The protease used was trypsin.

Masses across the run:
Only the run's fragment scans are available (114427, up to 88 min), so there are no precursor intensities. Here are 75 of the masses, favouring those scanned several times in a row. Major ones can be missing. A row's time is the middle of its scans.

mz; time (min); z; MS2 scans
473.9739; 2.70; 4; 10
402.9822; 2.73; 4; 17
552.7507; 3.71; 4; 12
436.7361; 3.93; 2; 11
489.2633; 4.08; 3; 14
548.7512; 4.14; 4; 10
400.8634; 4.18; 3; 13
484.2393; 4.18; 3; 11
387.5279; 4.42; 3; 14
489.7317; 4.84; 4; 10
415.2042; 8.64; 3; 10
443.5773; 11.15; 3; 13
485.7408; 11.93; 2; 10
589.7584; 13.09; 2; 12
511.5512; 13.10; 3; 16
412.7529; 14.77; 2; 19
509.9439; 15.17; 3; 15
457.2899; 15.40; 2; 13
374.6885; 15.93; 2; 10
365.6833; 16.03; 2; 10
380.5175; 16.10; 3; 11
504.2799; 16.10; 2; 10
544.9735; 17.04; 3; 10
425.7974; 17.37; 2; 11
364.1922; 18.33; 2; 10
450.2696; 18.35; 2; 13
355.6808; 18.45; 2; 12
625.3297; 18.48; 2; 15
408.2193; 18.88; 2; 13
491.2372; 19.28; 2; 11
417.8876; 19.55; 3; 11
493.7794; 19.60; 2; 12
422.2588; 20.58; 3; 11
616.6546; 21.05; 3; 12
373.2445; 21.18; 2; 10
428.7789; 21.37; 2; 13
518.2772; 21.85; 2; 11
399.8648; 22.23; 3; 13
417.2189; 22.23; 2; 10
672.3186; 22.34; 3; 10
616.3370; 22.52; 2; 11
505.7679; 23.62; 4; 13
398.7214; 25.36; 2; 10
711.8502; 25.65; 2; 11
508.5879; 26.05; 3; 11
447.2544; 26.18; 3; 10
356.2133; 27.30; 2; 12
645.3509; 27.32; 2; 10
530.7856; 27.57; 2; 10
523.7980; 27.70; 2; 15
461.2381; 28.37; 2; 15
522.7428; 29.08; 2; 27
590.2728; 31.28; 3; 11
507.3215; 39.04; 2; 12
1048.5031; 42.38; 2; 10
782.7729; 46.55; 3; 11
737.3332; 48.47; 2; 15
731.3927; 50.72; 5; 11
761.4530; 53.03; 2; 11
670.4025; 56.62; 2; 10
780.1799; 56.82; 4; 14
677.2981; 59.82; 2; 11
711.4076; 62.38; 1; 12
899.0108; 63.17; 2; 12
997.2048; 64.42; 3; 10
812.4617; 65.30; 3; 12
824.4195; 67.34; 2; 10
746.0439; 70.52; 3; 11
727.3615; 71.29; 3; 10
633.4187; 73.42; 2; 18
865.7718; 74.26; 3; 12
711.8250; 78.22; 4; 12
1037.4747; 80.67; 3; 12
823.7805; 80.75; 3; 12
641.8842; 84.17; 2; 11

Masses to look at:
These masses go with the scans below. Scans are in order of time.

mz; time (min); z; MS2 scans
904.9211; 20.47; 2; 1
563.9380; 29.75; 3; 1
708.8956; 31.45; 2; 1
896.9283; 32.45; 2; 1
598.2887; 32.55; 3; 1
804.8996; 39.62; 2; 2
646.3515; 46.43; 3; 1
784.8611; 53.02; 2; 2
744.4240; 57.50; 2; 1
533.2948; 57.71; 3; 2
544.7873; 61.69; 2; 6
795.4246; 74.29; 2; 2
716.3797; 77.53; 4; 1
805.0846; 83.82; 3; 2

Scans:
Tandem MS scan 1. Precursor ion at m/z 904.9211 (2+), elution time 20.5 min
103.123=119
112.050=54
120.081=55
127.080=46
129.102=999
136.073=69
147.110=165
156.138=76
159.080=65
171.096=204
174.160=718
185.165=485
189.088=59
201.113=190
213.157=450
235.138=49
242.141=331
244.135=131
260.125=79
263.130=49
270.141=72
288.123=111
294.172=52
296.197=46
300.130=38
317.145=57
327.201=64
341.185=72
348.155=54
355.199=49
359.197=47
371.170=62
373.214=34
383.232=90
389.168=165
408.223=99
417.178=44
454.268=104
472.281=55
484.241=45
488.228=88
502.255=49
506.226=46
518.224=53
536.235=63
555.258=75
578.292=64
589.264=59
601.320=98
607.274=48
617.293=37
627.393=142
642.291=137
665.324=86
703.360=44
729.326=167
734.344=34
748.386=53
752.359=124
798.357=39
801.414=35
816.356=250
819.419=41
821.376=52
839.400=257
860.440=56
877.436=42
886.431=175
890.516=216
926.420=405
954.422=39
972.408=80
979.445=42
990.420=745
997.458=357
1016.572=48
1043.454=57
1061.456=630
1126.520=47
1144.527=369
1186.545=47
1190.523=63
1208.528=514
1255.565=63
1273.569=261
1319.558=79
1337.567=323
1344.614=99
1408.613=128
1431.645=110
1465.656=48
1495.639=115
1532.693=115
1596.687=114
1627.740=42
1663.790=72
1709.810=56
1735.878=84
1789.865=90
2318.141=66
Peptide: IVTSAEFASSSSSM(+15.99)NFK
Confidence: very high
Interpreted peaks: y3 at 408.223 | y4 at 555.258 | y5 at 642.291 | y6 at 729.326 | y7 at 816.356 | y9 at 990.420 | y10 at 1061.456 | y11 at 1208.528 | y12 at 1337.567 | y13 at 1408.613 | y14 at 1495.639 | y15 at 1596.687 | b2 at 213.157 | b5 at 472.281 | b6 at 601.320 | b7 at 748.386 | b8 at 819.419 | y1-H2O at 129.102 | y5-CH4SO at 578.292 | y6-CH4SO at 665.324 | y7-CH4SO at 752.359 | y9-CH4SO at 926.420 | y9-H2O at 972.408 | y10-CH4SO at 997.458 | y10-H2O at 1043.454 | y11-CH4SO at 1144.527 | y11-H2O at 1190.523 | y12-CH4SO at 1273.569 | y12-H2O at 1319.558 | y13-CH4SO at 1344.614 | y14-CH4SO at 1431.645 | y15-CH4SO at 1532.693 | b3-H2O at 296.197 | b4-H2O at 383.232 | b5-H2O at 454.268 | b8-H2O at 801.414 | a2 at 185.165 | int(TSA) at 260.125 | int(AEF) at 348.155 | int(TSAE) at 389.168 | F immonium at 120.081

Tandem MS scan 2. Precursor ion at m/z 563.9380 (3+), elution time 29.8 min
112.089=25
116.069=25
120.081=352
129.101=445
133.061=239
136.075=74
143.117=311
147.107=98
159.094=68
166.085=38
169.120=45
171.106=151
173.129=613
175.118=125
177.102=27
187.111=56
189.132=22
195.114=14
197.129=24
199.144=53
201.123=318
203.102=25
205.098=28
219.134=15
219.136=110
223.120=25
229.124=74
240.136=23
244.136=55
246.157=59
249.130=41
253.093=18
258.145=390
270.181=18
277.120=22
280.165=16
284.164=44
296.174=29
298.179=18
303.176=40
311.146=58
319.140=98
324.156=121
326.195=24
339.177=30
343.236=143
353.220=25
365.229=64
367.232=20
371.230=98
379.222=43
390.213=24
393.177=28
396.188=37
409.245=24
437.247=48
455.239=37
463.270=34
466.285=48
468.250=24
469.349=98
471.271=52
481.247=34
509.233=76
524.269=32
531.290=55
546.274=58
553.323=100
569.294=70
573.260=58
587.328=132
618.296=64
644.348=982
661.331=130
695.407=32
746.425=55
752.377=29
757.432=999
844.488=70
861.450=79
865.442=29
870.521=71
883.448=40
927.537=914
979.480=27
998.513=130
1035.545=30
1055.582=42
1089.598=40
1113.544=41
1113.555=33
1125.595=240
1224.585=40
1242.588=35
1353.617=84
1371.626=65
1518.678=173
Peptide: AVFEEDHDEMVIVR with an M+1 precursor
Confidence: high
Interpreted peaks: y1 at 175.118 | y6 at 746.425 | y7 at 861.450 | y8 at 998.513 | y9 at 1113.544 | y10 at 1242.588 | y11 at 1371.626 | y12 at 1518.678 | y10-H2O at 1224.585 | y11-H2O at 1353.617 | a2 at 143.117 | R-NH3 immonium at 112.089 | F immonium at 120.081

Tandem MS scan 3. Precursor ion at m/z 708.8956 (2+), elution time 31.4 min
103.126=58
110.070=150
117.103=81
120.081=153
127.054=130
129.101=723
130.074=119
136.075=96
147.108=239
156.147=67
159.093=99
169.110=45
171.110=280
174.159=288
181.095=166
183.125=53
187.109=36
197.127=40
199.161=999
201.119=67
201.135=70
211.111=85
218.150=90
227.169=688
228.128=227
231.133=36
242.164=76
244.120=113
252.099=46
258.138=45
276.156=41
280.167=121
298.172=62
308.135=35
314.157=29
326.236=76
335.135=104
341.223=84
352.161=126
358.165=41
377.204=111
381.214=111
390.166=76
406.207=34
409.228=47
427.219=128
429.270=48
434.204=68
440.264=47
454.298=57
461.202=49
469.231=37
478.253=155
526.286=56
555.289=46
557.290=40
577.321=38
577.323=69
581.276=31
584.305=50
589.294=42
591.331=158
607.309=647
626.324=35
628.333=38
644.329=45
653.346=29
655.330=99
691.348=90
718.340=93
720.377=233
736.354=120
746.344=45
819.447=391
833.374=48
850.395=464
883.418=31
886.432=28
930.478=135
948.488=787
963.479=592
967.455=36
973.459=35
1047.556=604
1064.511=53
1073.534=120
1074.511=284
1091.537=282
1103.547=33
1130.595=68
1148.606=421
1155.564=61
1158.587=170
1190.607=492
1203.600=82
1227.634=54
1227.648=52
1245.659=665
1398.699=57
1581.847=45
Peptide: IIVQLNEPEYAK
Confidence: high
Interpreted peaks: y2 at 218.150 | y3 at 381.214 | y5 at 607.309 | y6 at 736.354 | y7 at 850.395 | y8 at 963.479 | y9 at 1091.537 | y10 at 1190.607 | b4 at 454.298 | y1-H2O at 129.101 | y5-H2O at 589.294 | y6-H2O at 718.340 | y7-NH3 at 833.374 | y9-H2O at 1073.534 | y9-NH3 at 1074.511 | int(PEY) at 390.166 | int(PEYA) at 461.202 | Y immonium at 136.075

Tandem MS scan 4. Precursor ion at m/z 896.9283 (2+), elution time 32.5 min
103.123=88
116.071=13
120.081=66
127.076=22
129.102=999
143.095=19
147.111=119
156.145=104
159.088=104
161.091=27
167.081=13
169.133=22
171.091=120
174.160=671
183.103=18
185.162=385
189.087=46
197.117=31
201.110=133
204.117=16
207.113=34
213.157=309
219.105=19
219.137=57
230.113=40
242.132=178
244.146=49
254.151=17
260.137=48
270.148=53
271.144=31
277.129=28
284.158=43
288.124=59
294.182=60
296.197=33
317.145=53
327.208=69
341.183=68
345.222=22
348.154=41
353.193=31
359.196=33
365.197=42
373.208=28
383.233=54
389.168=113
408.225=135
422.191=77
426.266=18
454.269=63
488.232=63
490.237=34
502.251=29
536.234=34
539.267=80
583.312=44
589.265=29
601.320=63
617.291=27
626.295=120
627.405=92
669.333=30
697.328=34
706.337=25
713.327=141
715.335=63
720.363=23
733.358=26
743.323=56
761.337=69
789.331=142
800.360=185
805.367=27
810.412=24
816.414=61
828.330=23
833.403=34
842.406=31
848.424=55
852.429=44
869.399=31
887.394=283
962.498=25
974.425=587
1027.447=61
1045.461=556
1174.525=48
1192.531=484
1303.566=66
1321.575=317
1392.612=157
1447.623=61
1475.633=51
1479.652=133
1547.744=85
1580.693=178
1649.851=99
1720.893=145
Compared with scan 1, this peptide measures about 15.99 Da lighter. The peaks in common include scan 1's b6 and y3. Shifted by that mass: scan 1's y4 to 539.267, y5 to 626.295, y6 to 713.327, y7 to 800.360, y9 to 974.425.
Peptide: IVTSAEFASSSSSMNFK
Confidence: very high
Interpreted peaks: y1 at 147.111 | y2 at 294.182 | y3 at 408.225 | y4 at 539.267 | y5 at 626.295 | y6 at 713.327 | y7 at 800.360 | y8 at 887.394 | y9 at 974.425 | y10 at 1045.461 | y11 at 1192.531 | y12 at 1321.575 | y13 at 1392.612 | y14 at 1479.652 | y15 at 1580.693 | b6 at 601.320 | y1-H2O at 129.102 | y10-H2O at 1027.447 | y11-H2O at 1174.525 | y12-H2O at 1303.566 | b3-H2O at 296.197 | b4-H2O at 383.233 | b5-H2O at 454.269 | b6-H2O at 583.312 | int(TS-CO) at 161.091 | int(TS) at 189.087 | int(AEF) at 348.154 | int(TSAE) at 389.168 | F immonium at 120.081

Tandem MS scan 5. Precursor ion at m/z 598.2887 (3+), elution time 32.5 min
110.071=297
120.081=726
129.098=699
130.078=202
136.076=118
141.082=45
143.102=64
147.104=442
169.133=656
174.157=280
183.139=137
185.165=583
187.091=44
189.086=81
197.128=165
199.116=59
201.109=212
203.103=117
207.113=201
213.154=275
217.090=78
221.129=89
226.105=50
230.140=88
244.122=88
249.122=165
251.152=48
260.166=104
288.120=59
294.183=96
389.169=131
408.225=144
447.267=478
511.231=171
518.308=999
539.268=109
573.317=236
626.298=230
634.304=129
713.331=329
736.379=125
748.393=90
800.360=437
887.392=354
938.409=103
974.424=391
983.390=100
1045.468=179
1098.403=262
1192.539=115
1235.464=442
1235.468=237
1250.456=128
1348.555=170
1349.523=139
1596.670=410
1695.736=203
Same neutral mass as scan 4, at another charge and at about the same time. Recurring here: that scan's y4, y5, y6, y7, y8, y9, y10 and y11.
Peptide: IVTSAEFASSSSSMNFK
Confidence: very high
Interpreted peaks: y2 at 294.183 | y3 at 408.225 | y4 at 539.268 | y5 at 626.298 | y6 at 713.331 | y7 at 800.360 | y8 at 887.392 | y9 at 974.424 | y10 at 1045.468 | y11 at 1192.539 | b7 at 748.393 | a2 at 185.165 | int(SAE) at 288.120 | int(TSAE) at 389.169 | F immonium at 120.081

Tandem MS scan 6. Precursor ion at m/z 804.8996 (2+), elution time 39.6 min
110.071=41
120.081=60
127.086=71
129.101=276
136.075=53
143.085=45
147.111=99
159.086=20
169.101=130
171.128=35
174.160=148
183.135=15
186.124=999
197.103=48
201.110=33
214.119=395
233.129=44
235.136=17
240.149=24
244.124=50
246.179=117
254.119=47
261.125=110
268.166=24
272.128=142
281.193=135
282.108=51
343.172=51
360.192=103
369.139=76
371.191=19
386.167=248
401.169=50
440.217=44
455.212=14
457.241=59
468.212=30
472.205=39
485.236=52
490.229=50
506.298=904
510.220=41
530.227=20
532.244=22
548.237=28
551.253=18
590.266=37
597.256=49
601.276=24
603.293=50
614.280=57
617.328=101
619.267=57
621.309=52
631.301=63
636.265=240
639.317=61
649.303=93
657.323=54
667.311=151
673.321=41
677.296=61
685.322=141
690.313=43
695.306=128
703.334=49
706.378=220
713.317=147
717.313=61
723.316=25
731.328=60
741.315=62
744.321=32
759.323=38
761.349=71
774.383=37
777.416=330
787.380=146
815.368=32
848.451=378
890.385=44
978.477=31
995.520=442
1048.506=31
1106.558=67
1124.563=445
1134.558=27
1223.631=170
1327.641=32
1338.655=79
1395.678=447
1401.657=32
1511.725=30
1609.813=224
Peptide: NVGDVEFAAAEPYVK
Confidence: very high
Interpreted peaks: y1 at 147.111 | y2 at 246.179 | y4 at 506.298 | y6 at 706.378 | y7 at 777.416 | y8 at 848.451 | y9 at 995.520 | y10 at 1124.563 | y11 at 1223.631 | y12 at 1338.655 | y13 at 1395.678 | b2 at 214.119 | b4 at 386.167 | b5 at 485.236 | b6 at 614.280 | b7 at 761.349 | y1-H2O at 129.101 | y5-H2O at 617.328 | y10-H2O at 1106.558 | b4-NH3 at 369.139 | b5-NH3 at 468.212 | b6-NH3 at 597.256 | b7-NH3 at 744.321 | a2 at 186.124 | a5 at 457.241 | int(PY-CO) at 233.129 | int(PY) at 261.125 | int(PYV) at 360.192 | int(VGDV) at 371.191 | int(GDVE) at 401.169 | F immonium at 120.081 | Y immonium at 136.075

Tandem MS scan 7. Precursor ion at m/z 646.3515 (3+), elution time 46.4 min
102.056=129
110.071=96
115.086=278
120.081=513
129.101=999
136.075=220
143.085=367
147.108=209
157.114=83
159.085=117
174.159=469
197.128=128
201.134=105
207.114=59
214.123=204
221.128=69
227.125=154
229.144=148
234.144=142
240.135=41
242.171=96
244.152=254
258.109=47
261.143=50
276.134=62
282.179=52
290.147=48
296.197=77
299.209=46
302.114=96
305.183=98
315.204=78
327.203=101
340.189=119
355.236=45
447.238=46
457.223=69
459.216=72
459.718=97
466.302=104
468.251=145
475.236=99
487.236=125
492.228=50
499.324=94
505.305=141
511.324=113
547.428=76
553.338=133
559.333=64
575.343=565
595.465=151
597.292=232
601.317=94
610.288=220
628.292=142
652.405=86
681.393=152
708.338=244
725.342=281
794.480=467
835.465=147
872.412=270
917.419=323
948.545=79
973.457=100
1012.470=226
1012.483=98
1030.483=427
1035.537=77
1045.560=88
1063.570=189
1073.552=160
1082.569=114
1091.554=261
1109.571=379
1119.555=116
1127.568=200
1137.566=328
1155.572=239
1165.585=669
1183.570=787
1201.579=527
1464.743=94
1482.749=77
Peptide: AAALKPELLGTFQEYASK
Confidence: very high
Interpreted peaks: y2 at 234.144 | y3 at 305.183 | y4 at 468.251 | y5 at 597.292 | y6 at 725.342 | y7 at 872.412 | y8 at 973.457 | y8++ at 487.236 | y9 at 1030.483 | y13 at 1482.749 | b4 at 327.203 | b7 at 681.393 | b8 at 794.480 | y1-H2O at 129.101 | y5-H2O++ at 290.147 | y9-H2O at 1012.470 | y13-H2O at 1464.743 | a2 at 115.086 | a4 at 299.209 | int(PEL) at 340.189 | E immonium at 102.056 | F immonium at 120.081 | Y immonium at 136.075

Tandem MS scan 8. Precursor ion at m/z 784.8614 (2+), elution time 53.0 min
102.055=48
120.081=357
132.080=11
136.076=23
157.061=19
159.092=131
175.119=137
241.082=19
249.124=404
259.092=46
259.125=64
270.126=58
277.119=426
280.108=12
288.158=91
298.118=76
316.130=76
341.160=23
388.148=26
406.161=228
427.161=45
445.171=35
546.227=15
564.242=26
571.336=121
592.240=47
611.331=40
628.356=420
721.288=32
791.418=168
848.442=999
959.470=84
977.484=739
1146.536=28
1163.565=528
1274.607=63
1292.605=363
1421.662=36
Peptide: FEEWEGYGPWIR
Confidence: very high
Interpreted peaks: y1 at 175.119 | y4 at 571.336 | y5 at 628.356 | y6 at 791.418 | y7 at 848.442 | y8 at 977.484 | y9 at 1163.565 | y10 at 1292.605 | b2 at 277.119 | b3 at 406.161 | b4 at 592.240 | b5 at 721.288 | y5-NH3 at 611.331 | y8-H2O at 959.470 | y9-NH3 at 1146.536 | y10-H2O at 1274.607 | b3-H2O at 388.148 | a2 at 249.124 | a4 at 564.242 | int(EE-H2O) at 241.082 | int(EE) at 259.092 | int(EW-H2O) at 298.118 | int(EW) at 316.130 | int(GPW) at 341.160 | int(EEW-H2O) at 427.161 | int(EEW) at 445.171 | E immonium at 102.055 | F immonium at 120.081 | Y immonium at 136.076 | W immonium at 159.092

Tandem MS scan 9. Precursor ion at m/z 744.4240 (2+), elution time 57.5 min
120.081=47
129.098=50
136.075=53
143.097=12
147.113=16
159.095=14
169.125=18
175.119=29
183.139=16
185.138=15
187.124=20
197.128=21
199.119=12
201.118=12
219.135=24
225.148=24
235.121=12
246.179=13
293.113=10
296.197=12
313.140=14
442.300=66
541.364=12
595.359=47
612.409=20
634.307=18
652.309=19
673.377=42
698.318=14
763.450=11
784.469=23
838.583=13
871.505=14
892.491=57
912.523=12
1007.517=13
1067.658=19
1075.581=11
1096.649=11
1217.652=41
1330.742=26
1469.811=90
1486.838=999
Peptide: RLPIDEFISLAGR with an M+1 precursor
Confidence: high
Interpreted peaks: y1 at 175.119 | y7 at 763.450 | y8 at 892.491 | y9 at 1007.517 | y11 at 1217.652 | y12 at 1330.742 | b5 at 595.359 | precursor at 1486.838 | F immonium at 120.081

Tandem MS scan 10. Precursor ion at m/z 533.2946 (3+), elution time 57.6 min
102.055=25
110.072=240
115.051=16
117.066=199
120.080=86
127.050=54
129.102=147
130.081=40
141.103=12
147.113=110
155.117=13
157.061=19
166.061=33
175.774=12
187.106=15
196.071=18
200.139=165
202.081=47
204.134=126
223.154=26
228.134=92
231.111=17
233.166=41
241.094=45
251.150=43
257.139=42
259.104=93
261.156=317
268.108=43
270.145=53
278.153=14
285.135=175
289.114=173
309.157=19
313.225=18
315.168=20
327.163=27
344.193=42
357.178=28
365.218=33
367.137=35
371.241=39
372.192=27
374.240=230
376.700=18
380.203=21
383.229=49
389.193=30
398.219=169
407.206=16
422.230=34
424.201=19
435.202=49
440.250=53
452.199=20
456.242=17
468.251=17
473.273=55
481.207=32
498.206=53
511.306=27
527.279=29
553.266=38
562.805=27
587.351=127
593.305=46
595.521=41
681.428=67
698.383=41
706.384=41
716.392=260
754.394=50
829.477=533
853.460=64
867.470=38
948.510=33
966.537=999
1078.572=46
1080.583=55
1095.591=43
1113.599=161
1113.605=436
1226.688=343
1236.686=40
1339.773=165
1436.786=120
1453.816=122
Peptide: GSNLLFHLENVLGGK
Confidence: very high
Interpreted peaks: y1 at 147.113 | y2 at 204.134 | y3 at 261.156 | y4 at 374.240 | y6 at 587.351 | y7 at 716.392 | y8 at 829.477 | y9 at 966.537 | y10 at 1113.605 | y11 at 1226.688 | y12 at 1339.773 | y13 at 1453.816 | b3 at 259.104 | b4 at 372.192 | y1-H2O at 129.102 | y2-NH3 at 187.106 | y7-H2O at 698.383 | y10-H2O at 1095.591 | y13-NH3 at 1436.786 | b2-H2O at 127.050 | b3-H2O at 241.094 | a2 at 117.066 | a3 at 231.111 | a4 at 344.193 | int(GG) at 115.051 | int(NL-CO) at 200.139 | int(SN) at 202.081 | int(HL-CO) at 223.154 | int(NL) at 228.134 | int(HL) at 251.150 | int(FH-CO) at 257.139 | int(FH) at 285.135 | int(SNL) at 315.168 | int(LEN) at 357.178 | int(LFH) at 398.219 | int(LENV) at 456.242 | int(LLFH) at 511.306 | E immonium at 102.055 | H immonium at 110.072 | F immonium at 120.080

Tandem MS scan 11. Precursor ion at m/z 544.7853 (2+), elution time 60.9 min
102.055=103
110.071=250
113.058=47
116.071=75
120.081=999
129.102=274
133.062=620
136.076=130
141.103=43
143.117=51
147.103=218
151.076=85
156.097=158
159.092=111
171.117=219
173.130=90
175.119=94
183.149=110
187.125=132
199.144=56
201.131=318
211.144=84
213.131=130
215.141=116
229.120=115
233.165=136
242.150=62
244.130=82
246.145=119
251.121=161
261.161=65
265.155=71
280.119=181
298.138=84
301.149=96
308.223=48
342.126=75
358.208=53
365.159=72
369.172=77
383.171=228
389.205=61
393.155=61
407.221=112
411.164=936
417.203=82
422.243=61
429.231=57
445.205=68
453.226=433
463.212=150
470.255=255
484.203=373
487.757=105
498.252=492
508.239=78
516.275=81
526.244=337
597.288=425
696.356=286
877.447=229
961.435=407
Peptide: DPEAAIVFIN
Confidence: very high
Interpreted peaks: y1 at 133.062 | y2 at 246.145 | b3 at 342.126 | b5 at 484.203 | b6 at 597.288 | b7 at 696.356 | y2-NH3 at 229.120 | int(PEA) at 298.138 | E immonium at 102.055 | F immonium at 120.081

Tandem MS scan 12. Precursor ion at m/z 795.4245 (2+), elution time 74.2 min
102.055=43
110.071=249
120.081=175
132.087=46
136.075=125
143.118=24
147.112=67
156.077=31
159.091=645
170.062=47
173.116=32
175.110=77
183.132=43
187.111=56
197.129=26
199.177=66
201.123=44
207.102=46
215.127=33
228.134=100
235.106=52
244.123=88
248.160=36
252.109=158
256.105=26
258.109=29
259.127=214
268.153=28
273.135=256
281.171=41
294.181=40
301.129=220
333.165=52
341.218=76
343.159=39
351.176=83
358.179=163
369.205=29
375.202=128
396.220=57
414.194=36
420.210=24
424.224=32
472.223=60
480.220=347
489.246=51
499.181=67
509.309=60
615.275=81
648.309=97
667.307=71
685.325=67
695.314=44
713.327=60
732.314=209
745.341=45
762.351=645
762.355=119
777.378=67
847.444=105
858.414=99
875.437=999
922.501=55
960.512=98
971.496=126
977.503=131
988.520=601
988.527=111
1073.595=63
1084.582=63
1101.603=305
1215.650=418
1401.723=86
Peptide: HNVEPANILINWGL
Confidence: very high
Interpreted peaks: y3 at 375.202 | y4 at 489.246 | b2 at 252.109 | b3 at 351.176 | b4 at 480.220 | b6 at 648.309 | b7 at 762.355 | b8 at 875.437 | b9 at 988.520 | b10 at 1101.603 | b11 at 1215.650 | b12 at 1401.723 | y4-NH3 at 472.223 | b3-H2O at 333.165 | b8-NH3 at 858.414 | b9-NH3 at 971.496 | b10-NH3 at 1084.582 | a8 at 847.444 | int(NI) at 228.134 | int(NW-CO) at 273.135 | int(NW) at 301.129 | int(NIL) at 341.218 | int(NVE) at 343.159 | int(PANIL) at 509.309 | E immonium at 102.055 | H immonium at 110.071 | W immonium at 159.091

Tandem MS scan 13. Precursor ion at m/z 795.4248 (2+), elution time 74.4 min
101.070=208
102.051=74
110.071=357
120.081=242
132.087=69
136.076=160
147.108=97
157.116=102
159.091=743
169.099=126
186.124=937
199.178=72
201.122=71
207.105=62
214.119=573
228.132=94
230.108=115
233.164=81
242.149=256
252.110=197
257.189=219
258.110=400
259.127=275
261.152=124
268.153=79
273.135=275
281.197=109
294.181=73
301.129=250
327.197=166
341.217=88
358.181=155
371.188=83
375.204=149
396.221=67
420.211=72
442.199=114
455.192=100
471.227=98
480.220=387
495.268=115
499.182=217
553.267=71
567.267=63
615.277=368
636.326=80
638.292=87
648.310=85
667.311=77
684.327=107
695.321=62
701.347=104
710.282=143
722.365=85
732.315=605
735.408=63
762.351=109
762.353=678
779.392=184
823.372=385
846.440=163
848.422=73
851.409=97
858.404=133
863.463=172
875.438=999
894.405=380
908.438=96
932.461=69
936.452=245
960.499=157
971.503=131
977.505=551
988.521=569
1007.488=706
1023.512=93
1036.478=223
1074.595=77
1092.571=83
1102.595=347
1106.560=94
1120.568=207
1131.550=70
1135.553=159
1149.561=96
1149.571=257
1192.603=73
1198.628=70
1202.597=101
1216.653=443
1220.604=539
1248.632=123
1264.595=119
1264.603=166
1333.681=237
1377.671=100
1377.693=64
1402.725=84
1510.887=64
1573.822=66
The same precursor as scan 12 and at about the same time. The peaks in common include that scan's b2, b4, b6, b7, b8, b9 and y3.
Peptide: HNVEPANILINWGL
Confidence: very high
Interpreted peaks: y3 at 375.204 | b2 at 252.110 | b4 at 480.220 | b6 at 648.310 | b7 at 762.353 | b8 at 875.438 | b9 at 988.521 | b8-NH3 at 858.404 | b9-NH3 at 971.503 | b11-NH3 at 1198.628 | int(NIL) at 341.217 | int(PANI) at 396.221 | H immonium at 110.071 | W immonium at 159.091

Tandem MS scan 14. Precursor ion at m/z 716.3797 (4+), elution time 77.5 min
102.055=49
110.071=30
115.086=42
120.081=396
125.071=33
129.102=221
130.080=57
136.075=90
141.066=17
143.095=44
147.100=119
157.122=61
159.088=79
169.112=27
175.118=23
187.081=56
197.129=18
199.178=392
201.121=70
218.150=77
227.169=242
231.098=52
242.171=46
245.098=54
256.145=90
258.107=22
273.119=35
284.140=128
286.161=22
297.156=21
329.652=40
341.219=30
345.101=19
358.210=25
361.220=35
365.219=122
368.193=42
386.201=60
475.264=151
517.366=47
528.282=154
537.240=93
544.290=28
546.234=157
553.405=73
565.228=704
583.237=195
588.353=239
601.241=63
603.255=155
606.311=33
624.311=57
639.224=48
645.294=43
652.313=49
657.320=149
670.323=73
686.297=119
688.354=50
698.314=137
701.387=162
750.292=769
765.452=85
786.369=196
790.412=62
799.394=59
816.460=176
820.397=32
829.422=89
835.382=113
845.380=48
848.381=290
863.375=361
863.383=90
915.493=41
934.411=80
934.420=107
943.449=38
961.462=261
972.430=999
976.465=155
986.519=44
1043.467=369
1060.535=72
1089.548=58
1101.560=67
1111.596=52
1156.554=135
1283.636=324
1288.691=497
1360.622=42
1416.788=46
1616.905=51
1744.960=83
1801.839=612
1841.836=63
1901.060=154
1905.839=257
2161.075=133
Peptide: DKADVDGFLVGGASLKPEFVDIINSRV with an M+1 precursor
Confidence: very high
Interpreted peaks: y3 at 361.220 | y4 at 475.264 | y5 at 588.353 | y7 at 816.460 | y11 at 1288.691 | y12 at 1416.788 | y14 at 1616.905 | y16 at 1744.960 | y18 at 1901.060 | b8 at 848.381 | b9 at 961.462 | b10 at 1060.535 | b21 at 2161.075 | b26+++ at 915.493 | y5-NH3++ at 286.161 | b3-H2O at 297.156 | b9-H2O at 943.449 | b12-H2O at 1156.554 | int(GGAS) at 273.119 | int(IIN) at 341.219 | E immonium at 102.055 | F immonium at 120.081

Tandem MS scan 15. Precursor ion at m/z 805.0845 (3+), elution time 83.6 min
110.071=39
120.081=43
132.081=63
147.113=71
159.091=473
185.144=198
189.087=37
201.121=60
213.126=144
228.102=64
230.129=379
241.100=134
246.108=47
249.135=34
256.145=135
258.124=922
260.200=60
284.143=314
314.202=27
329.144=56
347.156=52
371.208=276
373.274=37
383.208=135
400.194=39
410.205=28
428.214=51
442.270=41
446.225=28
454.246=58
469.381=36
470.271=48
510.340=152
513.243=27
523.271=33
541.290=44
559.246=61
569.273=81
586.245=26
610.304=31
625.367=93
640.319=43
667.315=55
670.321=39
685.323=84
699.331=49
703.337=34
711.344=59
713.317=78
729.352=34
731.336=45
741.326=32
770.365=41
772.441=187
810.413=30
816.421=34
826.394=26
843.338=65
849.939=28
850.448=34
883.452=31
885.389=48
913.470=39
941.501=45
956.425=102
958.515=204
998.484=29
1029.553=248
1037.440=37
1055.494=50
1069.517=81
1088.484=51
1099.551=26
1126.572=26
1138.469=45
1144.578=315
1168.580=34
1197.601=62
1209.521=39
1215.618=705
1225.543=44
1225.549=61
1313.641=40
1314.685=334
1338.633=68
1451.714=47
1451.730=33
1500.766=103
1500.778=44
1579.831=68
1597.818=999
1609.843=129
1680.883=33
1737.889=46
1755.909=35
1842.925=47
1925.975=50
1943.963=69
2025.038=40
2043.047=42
Peptide: WAIVTSGTPWVADAWFDHILK
Confidence: very high
Interpreted peaks: y1 at 147.113 | y2 at 260.200 | y4 at 510.340 | y5 at 625.367 | y6 at 772.441 | y7 at 958.515 | y8 at 1029.553 | y9 at 1144.578 | y10 at 1215.618 | y11 at 1314.685 | y12 at 1500.766 | y13 at 1597.818 | y14++ at 849.939 | y15 at 1755.909 | y16 at 1842.925 | y17 at 1943.963 | y18 at 2043.047 | b2 at 258.124 | b3 at 371.208 | b4 at 470.271 | b8 at 816.421 | b9 at 913.470 | b10 at 1099.551 | y7-NH3 at 941.501 | y9-H2O at 1126.572 | y10-H2O at 1197.601 | y15-H2O at 1737.889 | y17-H2O at 1925.975 | y18-H2O at 2025.038 | a2 at 230.129 | int(TS) at 189.087 | int(TSG) at 246.108 | int(TSGT) at 347.156 | int(PWV) at 383.208 | int(PWVA) at 454.246 | int(FDHI) at 513.243 | int(PWVAD) at 569.273 | int(WFDH) at 586.245 | H immonium at 110.071 | F immonium at 120.081 | W immonium at 159.091 | y14++ 13C at 850.448

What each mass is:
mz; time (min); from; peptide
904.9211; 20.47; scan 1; IVTSAEFASSSSSM(+15.99)NFK
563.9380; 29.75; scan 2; AVFEEDHDEMVIVR with an M+1 precursor
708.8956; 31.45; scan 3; IIVQLNEPEYAK
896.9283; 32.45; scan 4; IVTSAEFASSSSSMNFK
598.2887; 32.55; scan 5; IVTSAEFASSSSSMNFK
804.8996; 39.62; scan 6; NVGDVEFAAAEPYVK
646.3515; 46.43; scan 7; AAALKPELLGTFQEYASK
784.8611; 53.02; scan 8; FEEWEGYGPWIR
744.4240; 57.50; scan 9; RLPIDEFISLAGR with an M+1 precursor
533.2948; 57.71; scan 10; GSNLLFHLENVLGGK
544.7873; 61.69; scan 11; DPEAAIVFIN
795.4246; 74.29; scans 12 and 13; HNVEPANILINWGL
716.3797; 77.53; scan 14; DKADVDGFLVGGASLKPEFVDIINSRV with an M+1 precursor
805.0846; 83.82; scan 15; WAIVTSGTPWVADAWFDHILK